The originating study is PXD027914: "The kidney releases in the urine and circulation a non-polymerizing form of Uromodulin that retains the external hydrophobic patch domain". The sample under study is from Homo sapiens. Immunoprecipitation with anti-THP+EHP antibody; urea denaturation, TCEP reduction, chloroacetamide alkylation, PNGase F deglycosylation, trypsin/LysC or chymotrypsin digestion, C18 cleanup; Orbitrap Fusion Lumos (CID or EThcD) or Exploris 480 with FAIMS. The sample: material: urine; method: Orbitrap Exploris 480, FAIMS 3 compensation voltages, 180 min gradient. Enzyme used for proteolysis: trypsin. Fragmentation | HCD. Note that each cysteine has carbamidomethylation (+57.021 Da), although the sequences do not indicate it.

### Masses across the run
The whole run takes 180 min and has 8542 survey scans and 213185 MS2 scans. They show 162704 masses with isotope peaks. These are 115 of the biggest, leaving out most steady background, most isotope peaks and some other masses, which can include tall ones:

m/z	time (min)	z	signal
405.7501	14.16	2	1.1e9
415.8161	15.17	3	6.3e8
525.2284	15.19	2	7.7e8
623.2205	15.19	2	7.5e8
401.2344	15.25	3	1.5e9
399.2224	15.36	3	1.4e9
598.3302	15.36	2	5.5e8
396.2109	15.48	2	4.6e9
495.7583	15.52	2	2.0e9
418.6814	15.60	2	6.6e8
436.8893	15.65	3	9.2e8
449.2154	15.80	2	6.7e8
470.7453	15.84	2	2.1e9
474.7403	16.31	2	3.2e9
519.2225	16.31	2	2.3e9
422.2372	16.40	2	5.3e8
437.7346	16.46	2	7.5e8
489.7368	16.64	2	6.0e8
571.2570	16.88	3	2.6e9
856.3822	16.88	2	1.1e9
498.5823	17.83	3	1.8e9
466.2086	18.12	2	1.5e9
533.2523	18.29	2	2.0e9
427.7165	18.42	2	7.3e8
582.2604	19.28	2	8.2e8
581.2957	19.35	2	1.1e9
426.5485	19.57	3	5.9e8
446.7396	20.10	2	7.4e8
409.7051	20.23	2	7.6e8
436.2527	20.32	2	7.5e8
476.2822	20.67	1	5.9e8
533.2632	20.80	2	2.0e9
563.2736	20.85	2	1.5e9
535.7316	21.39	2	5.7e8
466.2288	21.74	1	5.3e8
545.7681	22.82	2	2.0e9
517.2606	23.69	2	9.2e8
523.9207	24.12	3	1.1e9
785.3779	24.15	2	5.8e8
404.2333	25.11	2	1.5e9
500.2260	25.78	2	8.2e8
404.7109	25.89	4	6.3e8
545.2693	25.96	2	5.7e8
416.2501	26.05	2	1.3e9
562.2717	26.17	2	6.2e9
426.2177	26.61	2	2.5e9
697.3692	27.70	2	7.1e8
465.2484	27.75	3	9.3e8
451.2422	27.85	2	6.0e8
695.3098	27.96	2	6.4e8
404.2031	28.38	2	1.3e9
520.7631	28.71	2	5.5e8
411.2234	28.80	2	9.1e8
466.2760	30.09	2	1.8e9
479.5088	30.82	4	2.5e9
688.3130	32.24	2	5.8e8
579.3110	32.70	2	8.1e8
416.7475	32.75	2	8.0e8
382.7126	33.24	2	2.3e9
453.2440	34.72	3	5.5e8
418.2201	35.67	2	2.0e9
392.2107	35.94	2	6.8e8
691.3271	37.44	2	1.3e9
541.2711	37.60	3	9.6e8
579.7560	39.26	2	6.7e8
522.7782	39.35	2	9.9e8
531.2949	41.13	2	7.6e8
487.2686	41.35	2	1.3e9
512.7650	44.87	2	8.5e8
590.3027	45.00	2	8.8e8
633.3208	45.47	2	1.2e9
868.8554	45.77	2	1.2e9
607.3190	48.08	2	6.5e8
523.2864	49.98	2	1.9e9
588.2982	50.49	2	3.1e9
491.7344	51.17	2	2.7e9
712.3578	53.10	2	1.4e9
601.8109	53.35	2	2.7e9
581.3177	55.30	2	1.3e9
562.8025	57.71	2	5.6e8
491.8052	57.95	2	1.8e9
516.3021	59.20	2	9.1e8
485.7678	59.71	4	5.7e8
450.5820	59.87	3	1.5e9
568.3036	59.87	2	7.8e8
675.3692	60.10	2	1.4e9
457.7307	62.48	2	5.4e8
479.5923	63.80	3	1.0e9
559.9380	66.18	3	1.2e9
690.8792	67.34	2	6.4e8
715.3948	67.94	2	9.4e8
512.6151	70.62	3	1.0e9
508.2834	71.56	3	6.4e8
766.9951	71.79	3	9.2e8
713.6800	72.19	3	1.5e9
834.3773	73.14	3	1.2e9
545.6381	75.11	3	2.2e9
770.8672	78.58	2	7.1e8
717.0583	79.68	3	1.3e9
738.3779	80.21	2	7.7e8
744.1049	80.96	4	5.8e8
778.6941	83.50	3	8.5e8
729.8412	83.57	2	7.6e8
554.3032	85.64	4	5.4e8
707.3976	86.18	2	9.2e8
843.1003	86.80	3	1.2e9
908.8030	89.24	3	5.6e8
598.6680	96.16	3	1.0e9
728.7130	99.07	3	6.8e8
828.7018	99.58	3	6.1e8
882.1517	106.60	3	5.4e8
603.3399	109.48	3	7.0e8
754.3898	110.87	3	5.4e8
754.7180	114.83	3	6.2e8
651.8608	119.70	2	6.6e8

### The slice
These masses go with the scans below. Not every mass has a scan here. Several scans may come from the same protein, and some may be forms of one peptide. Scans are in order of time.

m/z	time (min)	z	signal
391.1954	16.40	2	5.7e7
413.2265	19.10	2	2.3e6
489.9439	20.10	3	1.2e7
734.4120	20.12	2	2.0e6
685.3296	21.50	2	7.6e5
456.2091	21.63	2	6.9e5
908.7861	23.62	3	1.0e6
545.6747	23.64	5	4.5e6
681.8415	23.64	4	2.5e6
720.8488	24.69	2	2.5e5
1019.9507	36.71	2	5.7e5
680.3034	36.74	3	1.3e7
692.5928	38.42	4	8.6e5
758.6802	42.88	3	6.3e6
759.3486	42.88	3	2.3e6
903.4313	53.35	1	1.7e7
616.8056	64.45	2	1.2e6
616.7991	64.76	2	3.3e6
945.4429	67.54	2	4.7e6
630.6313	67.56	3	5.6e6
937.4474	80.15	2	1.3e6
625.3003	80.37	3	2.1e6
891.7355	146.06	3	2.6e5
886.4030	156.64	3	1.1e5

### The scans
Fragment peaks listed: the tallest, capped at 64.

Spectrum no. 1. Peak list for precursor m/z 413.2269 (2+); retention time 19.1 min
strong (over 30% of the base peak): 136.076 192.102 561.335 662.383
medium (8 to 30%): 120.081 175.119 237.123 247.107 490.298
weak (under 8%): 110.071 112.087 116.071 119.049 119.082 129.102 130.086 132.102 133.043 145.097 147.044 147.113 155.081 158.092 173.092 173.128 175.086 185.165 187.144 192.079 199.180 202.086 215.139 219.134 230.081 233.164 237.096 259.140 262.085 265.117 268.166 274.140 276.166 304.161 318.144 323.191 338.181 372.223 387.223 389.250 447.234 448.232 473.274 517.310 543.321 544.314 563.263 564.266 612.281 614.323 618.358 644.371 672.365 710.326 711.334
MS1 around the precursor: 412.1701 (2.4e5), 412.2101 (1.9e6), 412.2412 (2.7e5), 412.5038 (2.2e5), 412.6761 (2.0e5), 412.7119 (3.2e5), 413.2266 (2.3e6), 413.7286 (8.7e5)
Marked peaks:
136.076,Imm-Y
561.335,y5
662.383,y6
237.123,a2
175.119,y1
490.298,y4
247.107,b2-H2O
259.140,y2-NH3
389.250,y3
644.371,y6-H2O
265.117,b2
145.097,internal TA-CO
543.321,y5-H2O
158.092,y1-NH3
276.166,y2
215.139,internal TL
173.092,internal TA
187.144,internal TL-CO
544.314,y5-NH3
274.140,internal TAT
372.223,y3-NH3
318.144,b3-H2O
112.087,Imm-R-NH3
155.081,internal TA-H2O
473.274,y4-NH3
387.223,internal TATL
Assignment: YTATLTR 99%

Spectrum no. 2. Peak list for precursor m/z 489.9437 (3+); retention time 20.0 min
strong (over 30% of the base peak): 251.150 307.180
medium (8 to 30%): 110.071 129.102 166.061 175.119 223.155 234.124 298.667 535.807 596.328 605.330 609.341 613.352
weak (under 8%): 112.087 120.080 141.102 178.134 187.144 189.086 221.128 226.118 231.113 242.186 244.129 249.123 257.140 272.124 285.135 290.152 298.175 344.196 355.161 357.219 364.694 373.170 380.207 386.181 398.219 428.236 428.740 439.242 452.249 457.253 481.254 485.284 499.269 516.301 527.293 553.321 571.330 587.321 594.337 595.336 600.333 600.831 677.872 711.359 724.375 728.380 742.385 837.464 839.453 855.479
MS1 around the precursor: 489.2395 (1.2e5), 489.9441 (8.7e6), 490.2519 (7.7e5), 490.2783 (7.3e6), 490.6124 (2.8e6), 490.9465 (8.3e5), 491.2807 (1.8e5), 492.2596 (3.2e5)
Marked peaks:
307.180,y5^2
251.150,b2
609.341,y10^2
110.071,Imm-H
613.352,y5
175.119,y1
535.807,y9^2
223.155,a2
298.667,y5-NH3^2
596.328,y5-NH3
285.135,internal HF
452.249,y11^3
398.219,b3
499.269,b4
600.831,y10-NH3^2
439.242,internal PANR
257.140,internal HF-CO
600.333,y10-H2O^2
249.123,internal FT
428.740,y7^2
485.284,y8^2
244.129,internal KD
481.254,b4-H2O
711.359,y6-NH3
221.128,internal FT-CO
112.087,Imm-R-NH3
120.080,Imm-F
242.186,internal IK
231.113,internal FT-H2O
839.453,y7-NH3
527.293,y9-NH3^2
386.181,internal HFT
837.464,b7-H2O
855.479,b7
728.380,y6
677.872,y11^2
516.301,y4
380.207,b3-H2O
428.236,b7^2
594.337,b5-H2O
364.694,y6^2
Assignment: LHFTIKDPANRR 99%

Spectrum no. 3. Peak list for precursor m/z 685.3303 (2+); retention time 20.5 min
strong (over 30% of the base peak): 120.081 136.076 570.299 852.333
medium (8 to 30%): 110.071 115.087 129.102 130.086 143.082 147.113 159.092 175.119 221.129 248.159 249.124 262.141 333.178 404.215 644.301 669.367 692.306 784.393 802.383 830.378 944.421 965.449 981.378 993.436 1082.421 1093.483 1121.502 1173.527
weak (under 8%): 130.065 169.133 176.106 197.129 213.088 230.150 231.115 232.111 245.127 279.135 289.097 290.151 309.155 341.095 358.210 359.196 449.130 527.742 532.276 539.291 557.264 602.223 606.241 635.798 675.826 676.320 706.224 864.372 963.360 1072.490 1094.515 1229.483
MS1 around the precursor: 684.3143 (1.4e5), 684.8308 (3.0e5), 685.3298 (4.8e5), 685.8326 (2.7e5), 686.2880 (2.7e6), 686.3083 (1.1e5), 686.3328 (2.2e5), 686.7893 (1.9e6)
Marked peaks:
570.299,y5
669.367,y6
944.421,y8
1173.527,y10
784.393,y7
175.119,y1
197.129,b2
676.320,prec-H2O^2
1072.490,y9
169.133,a2
309.155,internal PPN
602.223,internal PTQCD
527.742,y9-H2O^2
245.127,y2-NH3
635.798,y11^2
Assignment: VPTQCDVPPNSR 99%

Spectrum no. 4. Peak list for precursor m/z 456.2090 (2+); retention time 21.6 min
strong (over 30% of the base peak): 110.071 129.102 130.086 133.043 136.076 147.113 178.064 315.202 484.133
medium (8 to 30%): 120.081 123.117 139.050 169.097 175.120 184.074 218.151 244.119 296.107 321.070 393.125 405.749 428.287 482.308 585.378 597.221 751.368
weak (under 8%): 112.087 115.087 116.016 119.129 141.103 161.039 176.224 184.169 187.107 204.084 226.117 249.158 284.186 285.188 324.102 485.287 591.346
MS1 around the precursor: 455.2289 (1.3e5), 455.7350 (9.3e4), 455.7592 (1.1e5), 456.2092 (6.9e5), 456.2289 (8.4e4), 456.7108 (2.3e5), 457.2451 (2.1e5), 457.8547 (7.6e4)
Marked peaks:
315.202,y3
129.102,y1-H2O
147.113,y1
133.043,a1
136.076,Imm-Y
484.133,b3
130.086,y1-NH3
321.070,b2
218.151,y2
169.097,internal PA
296.107,internal CY-CO
428.287,y4
597.221,b4
324.102,internal CY
141.103,internal PA-CO
591.346,y5
Assignment: CCYIPAK 99%

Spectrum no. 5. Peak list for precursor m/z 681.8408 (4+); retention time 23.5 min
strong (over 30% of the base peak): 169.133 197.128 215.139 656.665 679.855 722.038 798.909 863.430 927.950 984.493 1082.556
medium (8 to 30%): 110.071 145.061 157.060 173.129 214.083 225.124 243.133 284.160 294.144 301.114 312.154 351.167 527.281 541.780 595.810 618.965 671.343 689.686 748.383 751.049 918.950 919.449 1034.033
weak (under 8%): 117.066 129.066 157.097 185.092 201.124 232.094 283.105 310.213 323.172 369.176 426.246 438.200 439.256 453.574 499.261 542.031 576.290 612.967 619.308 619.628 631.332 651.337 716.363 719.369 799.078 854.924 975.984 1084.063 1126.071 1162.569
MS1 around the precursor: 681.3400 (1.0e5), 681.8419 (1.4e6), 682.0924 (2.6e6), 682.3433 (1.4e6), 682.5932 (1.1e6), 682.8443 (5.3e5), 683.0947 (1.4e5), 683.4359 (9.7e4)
Marked peaks:
679.855,y13^2
215.139,a2
984.493,y18^2
927.950,y17^2
722.038,y20^3
197.128,internal PV
1082.556,y20^2
656.665,y18^3
169.133,internal PV-CO
798.909,y15^2
863.430,y16^2
748.383,y14^2
1034.033,y19^2
243.133,b2
919.449,y17-H2O^2 13C
618.965,y17^3
214.083,internal SGS-H2O
145.061,internal SG
312.154,b3-H2O
225.124,b2-H2O
173.129,internal LS-CO
751.049,y21^3
110.071,Imm-H
689.686,y19^3
918.950,y17-H2O^2
595.810,y11^2
671.343,y13-NH3^2
284.160,internal SPV
527.281,y10^2
310.213,internal PVL
232.094,internal SGS
426.246,y4
453.574,y13^3
975.984,y18-NH3^2
201.124,internal LS
854.924,y16-NH3^2
369.176,b4-H2O
185.092,internal SP
439.256,internal PVLE
157.097,internal SP-CO
631.332,y12^2
499.261,y14^3
129.066,internal GA
117.066,internal SG-CO
1126.071,y21^2
Assignment: ELSGSSPVLEETHPAHQQGASRPGPR 99%

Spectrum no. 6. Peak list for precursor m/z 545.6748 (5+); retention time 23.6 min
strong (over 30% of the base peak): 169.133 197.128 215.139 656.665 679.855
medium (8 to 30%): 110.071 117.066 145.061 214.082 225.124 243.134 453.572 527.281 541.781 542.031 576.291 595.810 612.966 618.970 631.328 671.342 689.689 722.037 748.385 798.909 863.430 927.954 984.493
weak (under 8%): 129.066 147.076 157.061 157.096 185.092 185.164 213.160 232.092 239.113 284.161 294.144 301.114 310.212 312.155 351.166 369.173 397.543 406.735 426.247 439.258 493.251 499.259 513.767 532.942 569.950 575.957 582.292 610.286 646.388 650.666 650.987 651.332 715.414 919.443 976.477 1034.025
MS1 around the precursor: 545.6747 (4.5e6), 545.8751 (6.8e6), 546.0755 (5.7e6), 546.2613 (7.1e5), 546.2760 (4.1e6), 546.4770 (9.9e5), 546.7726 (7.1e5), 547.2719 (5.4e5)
The same neutral mass as scan 5, at another charge and at about the same time. The peaks in common include scan 5's y16^2, y17^2, y17^3, y18^2, y18^3, y19^2, y19^3 and y20^3.
Marked peaks:
679.855,y13^2
215.139,a2
656.665,y18^3
197.128,internal PV
169.133,internal PV-CO
110.071,Imm-H
618.970,y17^3
984.493,y18^2
453.572,y13^3
689.689,y19^3
927.954,y17^2
145.061,internal SG
214.082,internal SGS-H2O
863.430,y16^2
798.909,y15^2
722.037,y20^3
595.810,y11^2
748.385,y14^2
243.134,b2
225.124,b2-H2O
671.342,y13-NH3^2
576.291,y16^3 13C
631.328,y12^2
117.066,internal SG-CO
527.281,y10^2
499.259,y14^3
232.092,internal SGS
575.957,y16^3
532.942,y15^3
185.092,internal SP
157.096,internal SP-CO
312.155,b3-H2O
129.066,internal GA
426.247,y4
239.113,internal TH
185.164,internal VL-CO
439.258,internal PVLE
284.161,internal SPV
397.543,y11^3
1034.025,y19^2
919.443,y17-NH3^2
369.173,b4-H2O
310.212,internal PVL
213.160,internal VL
Assignment: ELSGSSPVLEETHPAHQQGASRPGPR 99%

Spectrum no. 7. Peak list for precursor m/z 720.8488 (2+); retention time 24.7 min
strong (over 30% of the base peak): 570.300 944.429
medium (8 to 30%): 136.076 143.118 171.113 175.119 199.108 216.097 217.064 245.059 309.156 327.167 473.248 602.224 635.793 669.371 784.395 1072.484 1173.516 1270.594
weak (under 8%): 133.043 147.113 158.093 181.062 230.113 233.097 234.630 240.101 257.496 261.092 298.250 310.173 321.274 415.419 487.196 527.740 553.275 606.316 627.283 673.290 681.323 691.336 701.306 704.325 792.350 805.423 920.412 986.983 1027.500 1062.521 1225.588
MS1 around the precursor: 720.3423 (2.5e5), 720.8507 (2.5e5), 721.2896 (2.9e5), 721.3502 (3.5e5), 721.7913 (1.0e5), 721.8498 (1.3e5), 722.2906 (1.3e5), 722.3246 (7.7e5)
Against scan 3, the neutral mass is about 71.04 Da heavier. The peaks in common include scan 3's y1, y5, y6, y7, y8, y9, y10 and y11^2.
Marked peaks:
570.300,y5
944.429,y8
669.371,y6
635.793,y11^2
171.113,b2
143.118,a2
784.395,y7
309.156,internal PPN
1072.484,y9
602.224,internal PTQCD
1270.594,y11
199.108,internal PT
473.248,y4
1173.516,y10
327.167,internal PTQ
175.119,y1
133.043,Imm-C(cam)
158.093,y1-NH3
627.283,y11-NH3^2
553.275,y5-NH3
487.196,internal PTQC
230.113,internal TQ
527.740,y9-H2O^2
Assignment: AVPTQCDVPPNSR 99%

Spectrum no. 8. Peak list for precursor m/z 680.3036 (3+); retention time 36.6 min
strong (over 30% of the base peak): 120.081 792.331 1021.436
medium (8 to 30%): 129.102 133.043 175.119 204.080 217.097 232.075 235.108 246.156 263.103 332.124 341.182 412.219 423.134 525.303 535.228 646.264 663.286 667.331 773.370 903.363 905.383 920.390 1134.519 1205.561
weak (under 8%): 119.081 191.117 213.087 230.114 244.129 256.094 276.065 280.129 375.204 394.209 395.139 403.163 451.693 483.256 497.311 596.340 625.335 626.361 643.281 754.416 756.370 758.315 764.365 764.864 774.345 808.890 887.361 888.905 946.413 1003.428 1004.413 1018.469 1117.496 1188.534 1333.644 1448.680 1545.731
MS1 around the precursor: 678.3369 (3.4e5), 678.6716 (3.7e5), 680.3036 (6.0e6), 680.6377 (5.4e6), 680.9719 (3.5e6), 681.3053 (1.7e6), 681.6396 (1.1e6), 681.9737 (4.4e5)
Marked peaks:
120.081,Imm-F
1021.436,y8
792.331,y6
133.043,Imm-C(cam)
663.286,y5
1205.561,y10
1134.519,y9
920.390,y7
341.182,internal PDK
235.108,a2
412.219,internal APDK
773.370,y13^2
423.134,b3
263.103,b2
246.156,y2
535.228,y4
204.080,internal CA-CO
905.383,b8
525.303,internal PDKAI
903.363,y7-NH3
175.119,y1
232.075,internal CA
646.264,y5-NH3
667.331,y11^2
230.114,internal TQ
213.087,internal PD
764.864,y13-NH3^2
888.905,y15^2
1004.413,y8-NH3
276.065,internal DC
808.890,y14^2
1018.469,b9
1545.731,y13
946.413,y16^2
764.365,y13-H2O^2
244.129,internal DK
1188.534,y10-NH3
1117.496,y9-NH3
395.139,a3
1448.680,y12
1003.428,y8-H2O
1333.644,y11
451.693,y7-H2O^2
Assignment: FDCAPDKAITQEQCEAR 99%

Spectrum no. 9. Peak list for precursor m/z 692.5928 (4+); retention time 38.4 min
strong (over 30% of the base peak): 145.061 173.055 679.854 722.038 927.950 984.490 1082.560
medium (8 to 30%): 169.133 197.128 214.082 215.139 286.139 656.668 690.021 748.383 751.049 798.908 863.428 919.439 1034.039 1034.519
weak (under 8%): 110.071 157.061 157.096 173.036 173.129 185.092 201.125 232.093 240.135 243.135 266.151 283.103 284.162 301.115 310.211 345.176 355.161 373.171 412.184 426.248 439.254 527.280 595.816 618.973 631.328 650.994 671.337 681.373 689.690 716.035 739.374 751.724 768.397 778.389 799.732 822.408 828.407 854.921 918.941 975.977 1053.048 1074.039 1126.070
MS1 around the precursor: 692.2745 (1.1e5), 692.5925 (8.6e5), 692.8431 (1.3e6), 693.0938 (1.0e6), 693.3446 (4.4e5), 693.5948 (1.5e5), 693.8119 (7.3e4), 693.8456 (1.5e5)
Compared with scan 6, this peptide measures about 43.00 Da heavier. The peaks in common include scan 6's y15^2, y16^2, y17^2, y17^3, y18^2, y18^3, y19^3 and y20^3. Shifted by that mass: scan 6's b2 to 286.139.
Marked peaks:
173.055,b1
679.854,y13^2
984.490,y18^2
927.950,y17^2
722.038,y20^3
145.061,a1
1082.560,y20^2
286.139,b2
863.428,y16^2
748.383,y14^2
656.668,y18^3
798.908,y15^2
169.133,internal PV-CO
197.128,internal PV
751.049,y21^3
215.139,internal LE-CO
919.439,y17-NH3^2
690.021,y19^3 13C
214.082,internal SGS-H2O
426.248,y4
1126.070,y21^2
975.977,y18-NH3^2
1074.039,y20-NH3^2
173.129,internal LS-CO
266.151,internal SPV-H2O
284.162,internal SPV
412.184,b4-H2O
310.211,internal PVL
918.941,y17-H2O^2
527.280,y10^2
232.093,internal SGS
618.973,y17^3
201.125,internal LS
854.921,y16-NH3^2
689.690,y19^3
355.161,b3-H2O
110.071,Imm-H
739.374,y14-H2O^2
631.328,y12^2
185.092,internal SP
439.254,internal PVLE
243.135,internal LE
373.171,b3
671.337,y13-NH3^2
157.096,internal SP-CO
345.176,a3
Assignment: [+43.0058]-ELSGSSPVLEETHPAHQQGASRPGPR 90%

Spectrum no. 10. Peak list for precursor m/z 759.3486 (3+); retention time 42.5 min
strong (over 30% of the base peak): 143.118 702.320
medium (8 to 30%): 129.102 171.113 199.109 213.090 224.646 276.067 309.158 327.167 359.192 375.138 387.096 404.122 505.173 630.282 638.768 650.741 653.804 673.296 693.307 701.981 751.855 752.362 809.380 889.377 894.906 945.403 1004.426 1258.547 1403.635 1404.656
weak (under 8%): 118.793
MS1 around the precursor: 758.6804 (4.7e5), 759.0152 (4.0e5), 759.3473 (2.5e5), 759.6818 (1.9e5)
Marked peaks:
702.320,y12^2
143.118,a2
1403.635,y12
171.113,b2
359.192,y3
752.362,y13^2 13C
1404.656,b13-H2O
889.377,y15^2
199.109,internal PT
309.158,internal PPN
751.855,y13^2
809.380,y14^2
276.067,internal CD
404.122,internal QCD
653.804,y11^2
129.102,y1-H2O
327.167,internal PTQ
701.981,y18^3
693.307,y12-H2O^2
505.173,internal TQCD
Assignment: AVPTQCDVPPNSRFDCAPDK picked at isotope +2 90%

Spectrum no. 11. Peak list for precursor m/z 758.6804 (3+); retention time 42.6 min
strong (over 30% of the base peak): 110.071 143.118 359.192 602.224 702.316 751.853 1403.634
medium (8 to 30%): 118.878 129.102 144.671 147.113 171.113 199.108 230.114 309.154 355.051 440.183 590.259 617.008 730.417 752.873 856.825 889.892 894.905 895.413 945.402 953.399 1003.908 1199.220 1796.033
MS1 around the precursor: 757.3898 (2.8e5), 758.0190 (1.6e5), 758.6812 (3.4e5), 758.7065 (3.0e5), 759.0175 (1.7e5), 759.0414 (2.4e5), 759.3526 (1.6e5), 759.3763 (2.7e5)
Marked peaks:
702.316,y12^2
143.118,a2
1403.634,y12
359.192,y3
751.853,y13^2
602.224,internal PTQCD
147.113,y1
590.259,y5
171.113,b2
309.154,internal PPN
129.102,y1-H2O
199.108,internal PT
230.114,internal TQ
953.399,y16^2
Assignment: AVPTQCDVPPNSRFDCAPDK 90%

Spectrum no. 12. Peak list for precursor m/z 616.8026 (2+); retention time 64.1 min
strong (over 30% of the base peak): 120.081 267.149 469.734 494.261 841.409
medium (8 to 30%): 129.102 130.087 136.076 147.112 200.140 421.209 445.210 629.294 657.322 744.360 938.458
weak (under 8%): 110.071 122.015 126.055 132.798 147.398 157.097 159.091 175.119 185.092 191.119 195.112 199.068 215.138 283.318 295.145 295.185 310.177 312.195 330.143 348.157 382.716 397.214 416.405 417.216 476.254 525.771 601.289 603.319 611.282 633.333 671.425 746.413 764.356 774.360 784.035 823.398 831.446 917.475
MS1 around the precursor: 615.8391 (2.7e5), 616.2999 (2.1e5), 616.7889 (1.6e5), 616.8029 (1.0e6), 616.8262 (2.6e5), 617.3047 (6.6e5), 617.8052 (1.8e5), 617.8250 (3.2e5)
Marked peaks:
120.081,Imm-F
841.409,y7
469.734,y8^2
267.149,a2
494.261,y4
938.458,y8
129.102,y1-H2O
421.209,y7^2
136.076,Imm-Y
147.112,y1
744.360,y6
130.087,y1-NH3
445.210,internal PPSY
629.294,internal PPSYPS
657.322,y5
295.145,b2
348.157,internal PSY
310.177,y2
185.092,internal PS
157.097,internal PS-CO
330.143,internal PSY-H2O
476.254,y4-H2O
823.398,y7-H2O
195.112,internal PP
397.214,y3
Assignment: FFPPSYPSYK 99%

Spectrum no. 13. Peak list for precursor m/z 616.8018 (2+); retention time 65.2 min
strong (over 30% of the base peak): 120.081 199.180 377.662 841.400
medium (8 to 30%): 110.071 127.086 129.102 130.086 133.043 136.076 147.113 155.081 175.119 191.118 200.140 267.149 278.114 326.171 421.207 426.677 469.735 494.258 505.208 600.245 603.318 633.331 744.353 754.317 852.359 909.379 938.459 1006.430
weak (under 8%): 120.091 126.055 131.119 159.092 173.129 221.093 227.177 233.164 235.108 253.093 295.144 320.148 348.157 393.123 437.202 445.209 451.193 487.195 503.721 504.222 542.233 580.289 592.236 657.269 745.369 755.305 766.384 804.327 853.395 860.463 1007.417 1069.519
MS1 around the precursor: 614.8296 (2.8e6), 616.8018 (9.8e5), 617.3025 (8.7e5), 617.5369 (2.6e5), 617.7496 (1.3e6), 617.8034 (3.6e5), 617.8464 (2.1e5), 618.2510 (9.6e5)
Same precursor as scan 12. Recurring here: that scan's b2, y1, y4, y6, y7, y7^2, y8 and y8^2.
Marked peaks:
120.081,Imm-F
841.400,y7
469.735,y8^2
136.076,Imm-Y
267.149,a2
494.258,y4
938.459,y8
129.102,y1-H2O
147.113,y1
421.207,y7^2
744.353,y6
130.086,y1-NH3
348.157,internal PSY
295.144,b2
445.209,internal PPSY
Assignment: FFPPSYPSYK 99%

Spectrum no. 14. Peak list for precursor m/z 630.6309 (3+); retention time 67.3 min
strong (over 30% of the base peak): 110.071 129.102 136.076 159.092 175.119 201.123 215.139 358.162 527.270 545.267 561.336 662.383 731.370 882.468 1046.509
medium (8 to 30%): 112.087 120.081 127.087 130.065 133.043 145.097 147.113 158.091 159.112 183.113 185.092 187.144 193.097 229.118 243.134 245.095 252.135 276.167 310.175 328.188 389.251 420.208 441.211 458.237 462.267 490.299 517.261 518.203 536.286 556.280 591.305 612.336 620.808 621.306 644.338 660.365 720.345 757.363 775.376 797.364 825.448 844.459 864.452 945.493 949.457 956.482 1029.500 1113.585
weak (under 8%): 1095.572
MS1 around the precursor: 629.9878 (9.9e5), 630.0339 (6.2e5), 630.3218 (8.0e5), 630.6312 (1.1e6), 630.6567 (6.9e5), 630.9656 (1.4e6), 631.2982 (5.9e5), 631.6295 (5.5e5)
Against scan 1, the neutral mass is about 1064.43 Da heavier. Shared peaks include scan 1's y1, y2, y3, y4, y5 and y6.
Marked peaks:
662.383,y6
136.076,Imm-Y
175.119,y1
882.468,y8
215.139,a2
561.336,y5
358.162,b3
490.299,y4
243.134,b2
825.448,y7
158.091,y1-NH3
389.251,y3
864.452,y8-H2O
276.167,y2
1029.500,y9
112.087,Imm-R-NH3
Assignment: LEN[+0.9840]LSSSEM[+15.9949]GYTATLTR 90%

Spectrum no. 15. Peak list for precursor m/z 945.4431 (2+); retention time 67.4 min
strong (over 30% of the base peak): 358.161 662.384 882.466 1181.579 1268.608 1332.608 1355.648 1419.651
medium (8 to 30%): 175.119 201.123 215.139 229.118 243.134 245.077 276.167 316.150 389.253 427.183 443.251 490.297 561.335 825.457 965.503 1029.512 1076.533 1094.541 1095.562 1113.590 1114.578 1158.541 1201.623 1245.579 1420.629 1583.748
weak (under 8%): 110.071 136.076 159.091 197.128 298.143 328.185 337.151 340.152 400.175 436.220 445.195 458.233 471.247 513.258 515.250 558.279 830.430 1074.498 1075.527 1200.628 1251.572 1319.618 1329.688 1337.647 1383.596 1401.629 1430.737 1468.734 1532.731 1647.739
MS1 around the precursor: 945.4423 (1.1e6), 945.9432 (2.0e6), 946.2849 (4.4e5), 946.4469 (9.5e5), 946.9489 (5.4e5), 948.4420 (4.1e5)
The same neutral mass as scan 14, at another charge and at about the same time. Recurring here: scan 14's y2, y3, y4, y5, y6, y7, y8 and y9.
Marked peaks:
358.161,b3
1355.648,y13-CH4SO
882.466,y8
1268.608,y12-CH4SO
662.384,y6
1181.579,y11-CH4SO
1419.651,y13
1332.608,y12
243.134,b2
201.123,internal LS
1245.579,y11
215.139,a2
965.503,y9-CH4SO
1029.512,y9
1094.541,y10-CH4SO
490.297,y4
1158.541,y10
561.335,y5
175.119,y1
825.457,y7
245.077,internal EN[+0.9840]
229.118,internal N[+0.9840]L
276.167,y2
443.251,a4
389.253,y3
316.150,internal N[+0.9840]LS
1583.748,y15-CH4SO
445.195,internal EN[+0.9840]LS
1468.734,y14-CH4SO
558.279,b5
340.152,b3-H2O
471.247,b4
1647.739,y15
1532.731,y14
1401.629,y13-H2O
515.250,y9^2
136.076,Imm-Y
Assignment: LEN[+0.9840]LSSSEM[+15.9949]GYTATLTR 99%

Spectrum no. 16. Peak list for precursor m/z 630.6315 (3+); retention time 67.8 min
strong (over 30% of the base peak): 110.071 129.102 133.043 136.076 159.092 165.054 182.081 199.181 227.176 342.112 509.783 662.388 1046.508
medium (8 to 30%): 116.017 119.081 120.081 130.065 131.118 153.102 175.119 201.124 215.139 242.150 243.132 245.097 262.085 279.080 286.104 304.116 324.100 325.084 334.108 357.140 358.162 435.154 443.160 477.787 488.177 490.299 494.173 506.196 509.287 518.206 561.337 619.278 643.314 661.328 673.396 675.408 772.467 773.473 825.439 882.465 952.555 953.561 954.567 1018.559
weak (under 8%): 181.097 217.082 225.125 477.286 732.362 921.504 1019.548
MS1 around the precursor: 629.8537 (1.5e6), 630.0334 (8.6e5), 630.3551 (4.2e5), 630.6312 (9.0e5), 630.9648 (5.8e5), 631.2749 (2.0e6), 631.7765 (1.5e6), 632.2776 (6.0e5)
Same neutral mass as scan 15, in a different charge state and at about the same time. The peaks in common include that scan's b2, b3, y1, y4, y5, y6, y7 and y8.
Marked peaks:
136.076,Imm-Y
662.388,y6
175.119,y1
215.139,a2
882.465,y8
561.337,y5
358.162,b3
243.132,b2
490.299,y4
334.108,internal EM[+15.9949]G
304.116,internal SSE
825.439,y7
286.104,internal SSE-H2O
225.125,b2-H2O
Assignment: LEN[+0.9840]LSSSEM[+15.9949]GYTATLTR 85%

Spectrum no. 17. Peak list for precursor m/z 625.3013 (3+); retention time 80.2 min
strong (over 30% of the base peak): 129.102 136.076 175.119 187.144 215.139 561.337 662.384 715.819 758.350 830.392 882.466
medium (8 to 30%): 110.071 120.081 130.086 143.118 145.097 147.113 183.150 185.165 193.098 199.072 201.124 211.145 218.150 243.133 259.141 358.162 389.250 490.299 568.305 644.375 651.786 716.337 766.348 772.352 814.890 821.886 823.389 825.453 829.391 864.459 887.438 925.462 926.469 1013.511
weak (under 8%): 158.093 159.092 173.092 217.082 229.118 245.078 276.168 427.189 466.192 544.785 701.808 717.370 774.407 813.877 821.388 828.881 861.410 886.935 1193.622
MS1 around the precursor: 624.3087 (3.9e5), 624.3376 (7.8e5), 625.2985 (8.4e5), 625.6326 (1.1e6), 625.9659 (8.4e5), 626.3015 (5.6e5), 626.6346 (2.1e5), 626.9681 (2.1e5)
Compared with scan 14, this peptide measures about 15.99 Da lighter. The peaks in common include that scan's y1, y2, y3, y4, y5, y6, y7 and y8. Moved by the same mass: scan 14's y9 to 1013.511.
Marked peaks:
136.076,Imm-Y
662.384,y6
882.466,y8
561.337,y5
215.139,a2
175.119,y1
490.299,y4
358.162,b3
825.453,y7
243.133,b2
864.459,y8-H2O
201.124,internal LS
1013.511,y9
389.250,y3
199.072,internal SE-H2O
259.141,y2-NH3
644.375,y6-H2O
145.097,internal TA-CO
276.168,y2
245.078,internal EN[+0.9840]
173.092,internal TA
229.118,internal N[+0.9840]L
217.082,internal SE
158.093,y1-NH3
Assignment: LEN[+0.9840]LSSSEMGYTATLTR 90%

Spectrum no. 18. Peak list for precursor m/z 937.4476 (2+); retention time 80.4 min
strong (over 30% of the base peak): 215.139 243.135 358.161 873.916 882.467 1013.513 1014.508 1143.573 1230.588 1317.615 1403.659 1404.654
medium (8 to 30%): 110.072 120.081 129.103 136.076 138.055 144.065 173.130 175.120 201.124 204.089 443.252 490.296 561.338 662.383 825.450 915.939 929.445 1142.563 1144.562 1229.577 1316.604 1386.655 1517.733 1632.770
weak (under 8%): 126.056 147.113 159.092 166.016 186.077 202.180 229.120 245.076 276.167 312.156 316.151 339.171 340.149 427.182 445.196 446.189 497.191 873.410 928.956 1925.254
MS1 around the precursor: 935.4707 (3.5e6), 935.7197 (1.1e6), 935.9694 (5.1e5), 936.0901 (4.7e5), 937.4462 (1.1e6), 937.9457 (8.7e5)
Same neutral mass as scan 17, in a different charge state and at about the same time. The peaks in common include scan 17's y1, y2, y4, y5, y6, y7, y8 and y9.
Marked peaks:
358.161,b3
882.467,y8
1014.508,y9 13C
243.135,b2
1013.513,y9
1403.659,y13
215.139,a2
1316.604,y12
1229.577,y11
201.124,internal LS
662.383,y6
175.120,y1
1142.563,y10
136.076,Imm-Y
490.296,y4
825.450,y7
561.338,y5
173.130,internal LS-CO
445.196,internal EN[+0.9840]LS
276.167,y2
229.120,internal N[+0.9840]L
245.076,internal EN[+0.9840]
340.149,b3-H2O
316.151,internal N[+0.9840]LS
Assignment: LEN[+0.9840]LSSSEMGYTATLTR 90%

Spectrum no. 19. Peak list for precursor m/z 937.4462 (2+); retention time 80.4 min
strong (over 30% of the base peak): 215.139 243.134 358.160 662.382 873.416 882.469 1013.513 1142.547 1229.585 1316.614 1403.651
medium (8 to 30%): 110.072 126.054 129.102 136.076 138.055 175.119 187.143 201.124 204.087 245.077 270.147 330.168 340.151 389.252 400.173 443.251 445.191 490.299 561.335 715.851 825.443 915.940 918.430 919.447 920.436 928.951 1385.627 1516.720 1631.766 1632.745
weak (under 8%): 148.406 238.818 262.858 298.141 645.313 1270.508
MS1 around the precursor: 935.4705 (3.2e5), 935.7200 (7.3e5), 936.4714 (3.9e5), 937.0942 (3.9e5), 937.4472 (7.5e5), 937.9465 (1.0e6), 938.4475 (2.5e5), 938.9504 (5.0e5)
The same precursor as scan 18 and at about the same time. Shared peaks include scan 18's y6, y7, y8, y9, y10, y11, y12 and y13.
Marked peaks:
358.160,b3
1403.651,y13
882.469,y8
1316.614,y12
1013.513,y9
1229.585,y11
1142.547,y10
215.139,a2
662.382,y6
243.134,b2
201.124,internal LS
825.443,y7
490.299,y4
561.335,y5
245.077,internal EN[+0.9840]
136.076,Imm-Y
175.119,y1
389.252,y3
1631.766,y15
340.151,b3-H2O
1385.627,y13-H2O
1516.720,y14
445.191,internal EN[+0.9840]LS
330.168,a3
645.313,b6
Assignment: LEN[+0.9840]LSSSEMGYTATLTR 99%

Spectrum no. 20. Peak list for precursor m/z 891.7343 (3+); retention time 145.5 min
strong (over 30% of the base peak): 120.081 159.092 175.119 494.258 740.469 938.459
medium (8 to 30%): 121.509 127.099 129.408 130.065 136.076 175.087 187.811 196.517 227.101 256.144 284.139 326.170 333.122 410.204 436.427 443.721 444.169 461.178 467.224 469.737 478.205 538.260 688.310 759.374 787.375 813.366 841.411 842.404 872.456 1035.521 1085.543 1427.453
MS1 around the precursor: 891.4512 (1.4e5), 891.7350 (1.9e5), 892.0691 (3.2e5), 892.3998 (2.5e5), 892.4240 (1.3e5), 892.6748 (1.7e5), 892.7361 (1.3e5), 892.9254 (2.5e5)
Compared with scan 12, the neutral mass is about 1440.59 Da heavier. Shared peaks include scan 12's y4, y7, y8 and y8^2.
Marked peaks:
938.459,y8
494.258,y4
120.081,Imm-F
159.092,Imm-W
841.411,y7
467.224,b5
136.076,Imm-Y
284.139,internal PW
256.144,internal PW-CO
469.737,y8^2
410.204,b4
538.260,b6
444.169,internal PWC
813.366,b8
333.122,internal QM[+15.9949]G
461.178,internal QM[+15.9949]GQ
1085.543,y9
688.310,y11-NH3^2
Assignment: [-17.0265]-QGLQGAQM[+15.9949]GQPWCFFPPSYPSYK 90%

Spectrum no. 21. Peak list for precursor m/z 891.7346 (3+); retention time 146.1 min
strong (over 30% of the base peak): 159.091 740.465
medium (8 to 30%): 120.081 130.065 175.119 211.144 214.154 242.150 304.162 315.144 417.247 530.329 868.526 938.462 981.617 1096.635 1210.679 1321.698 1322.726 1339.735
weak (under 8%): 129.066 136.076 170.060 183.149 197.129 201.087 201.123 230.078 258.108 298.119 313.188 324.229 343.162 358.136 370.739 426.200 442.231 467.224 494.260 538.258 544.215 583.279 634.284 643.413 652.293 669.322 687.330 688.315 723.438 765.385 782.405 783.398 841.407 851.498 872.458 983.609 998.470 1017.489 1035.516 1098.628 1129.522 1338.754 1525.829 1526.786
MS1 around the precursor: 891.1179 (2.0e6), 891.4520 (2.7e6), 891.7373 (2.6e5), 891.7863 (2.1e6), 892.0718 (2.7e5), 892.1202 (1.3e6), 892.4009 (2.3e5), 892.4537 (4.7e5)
The same precursor as scan 20. Shared peaks include scan 20's b5, b6, y4, y7 and y8.
Marked peaks:
159.091,Imm-W
938.462,y8
120.081,Imm-F
494.260,y4
467.224,b5
538.258,b6
136.076,Imm-Y
841.407,y7
Assignment: [-17.0265]-QGLQGAQM[+15.9949]GQPWCFFPPSYPSYK 60%
Likely interfering peptide: QIAEGTSISEMWQNDLQPLLIER, 3+, precursor 891.12. Ions: y1 175.119, b2 242.150, y2 304.162, b3 313.188, y3 417.247, b4 442.231, y4 530.329, y5 643.413, b7 687.330, y6 740.465, y7 868.526, y9 1096.635, y10 1210.679

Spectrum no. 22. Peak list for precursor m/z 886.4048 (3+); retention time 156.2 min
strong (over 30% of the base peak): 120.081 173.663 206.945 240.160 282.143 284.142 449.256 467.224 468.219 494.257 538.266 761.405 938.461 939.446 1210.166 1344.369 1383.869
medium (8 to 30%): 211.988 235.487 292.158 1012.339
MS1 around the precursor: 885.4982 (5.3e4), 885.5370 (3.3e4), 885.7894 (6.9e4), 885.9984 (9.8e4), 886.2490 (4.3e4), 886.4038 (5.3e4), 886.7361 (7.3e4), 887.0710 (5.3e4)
Compared with scan 20, this peptide measures about 15.99 Da lighter. Shared peaks include scan 20's b5, b6, y4 and y8.
Marked peaks:
938.461,y8
120.081,Imm-F
467.224,b5
538.266,b6
494.257,y4
282.143,b3
Assignment: [-17.0265]-QGLQGAQMGQPWCFFPPSYPSYK 60%

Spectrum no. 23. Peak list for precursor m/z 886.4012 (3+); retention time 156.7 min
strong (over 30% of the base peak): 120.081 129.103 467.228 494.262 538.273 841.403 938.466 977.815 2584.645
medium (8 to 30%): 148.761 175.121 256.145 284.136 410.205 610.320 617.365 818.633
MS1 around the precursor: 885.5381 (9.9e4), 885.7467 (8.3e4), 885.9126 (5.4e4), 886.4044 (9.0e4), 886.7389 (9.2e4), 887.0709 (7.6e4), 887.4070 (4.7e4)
Relative to scan 20, this peptide measures about 16.00 Da lighter. The peaks in common include scan 20's b4, b5, b6, y4, y7 and y8.
Marked peaks:
938.466,y8
120.081,Imm-F
538.273,b6
467.228,b5
129.103,y1-H2O
841.403,y7
494.262,y4
410.205,b4
Assignment: [-17.0265]-QGLQGAQMGQPWCFFPPSYPSYK 90%

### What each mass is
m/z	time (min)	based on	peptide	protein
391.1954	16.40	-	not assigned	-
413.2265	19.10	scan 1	YTATLTR	GAA
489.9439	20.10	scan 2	LHFTIKDPANRR	GAA
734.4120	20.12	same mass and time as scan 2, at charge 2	LHFTIKDPANRR	GAA
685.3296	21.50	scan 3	VPTQCDVPPNSR	GAA
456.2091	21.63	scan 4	CCYIPAK	GAA
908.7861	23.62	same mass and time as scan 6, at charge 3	ELSGSSPVLEETHPAHQQGASRPGPR	GAA
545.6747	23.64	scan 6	ELSGSSPVLEETHPAHQQGASRPGPR	GAA
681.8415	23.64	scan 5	ELSGSSPVLEETHPAHQQGASRPGPR	GAA
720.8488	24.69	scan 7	AVPTQCDVPPNSR	GAA
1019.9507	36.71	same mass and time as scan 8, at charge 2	FDCAPDKAITQEQCEAR	GAA
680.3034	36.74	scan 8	FDCAPDKAITQEQCEAR	GAA
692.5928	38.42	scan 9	[+43.0058]-ELSGSSPVLEETHPAHQQGASRPGPR	GAA
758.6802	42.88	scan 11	AVPTQCDVPPNSRFDCAPDK	GAA
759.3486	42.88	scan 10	AVPTQCDVPPNSRFDCAPDK picked at isotope +2	GAA
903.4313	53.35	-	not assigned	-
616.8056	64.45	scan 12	FFPPSYPSYK	GAA
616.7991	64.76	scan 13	FFPPSYPSYK	GAA
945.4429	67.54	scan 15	LEN[+0.9840]LSSSEM[+15.9949]GYTATLTR	GAA
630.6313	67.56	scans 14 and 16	LEN[+0.9840]LSSSEM[+15.9949]GYTATLTR	GAA
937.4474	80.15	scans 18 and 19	LEN[+0.9840]LSSSEMGYTATLTR	GAA
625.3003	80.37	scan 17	LEN[+0.9840]LSSSEMGYTATLTR	GAA
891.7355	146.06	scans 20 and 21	[-17.0265]-QGLQGAQM[+15.9949]GQPWCFFPPSYPSYK	GAA
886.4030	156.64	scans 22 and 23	[-17.0265]-QGLQGAQMGQPWCFFPPSYPSYK	GAA

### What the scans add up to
- Scans 1, 2, 3, 4, 5, 6, 7, 8, 9, 10, 11, 12, 13, 14, 15, 16, 17, 18, 19, 20 and 23: 11 peptides of Lysosomal alpha-glucosidase (GAA, P10253). These scans cover residues 41-66, 77-106, 108-154 and 179-190 of its 952 residues. Scans 21 and 22 may belong here too.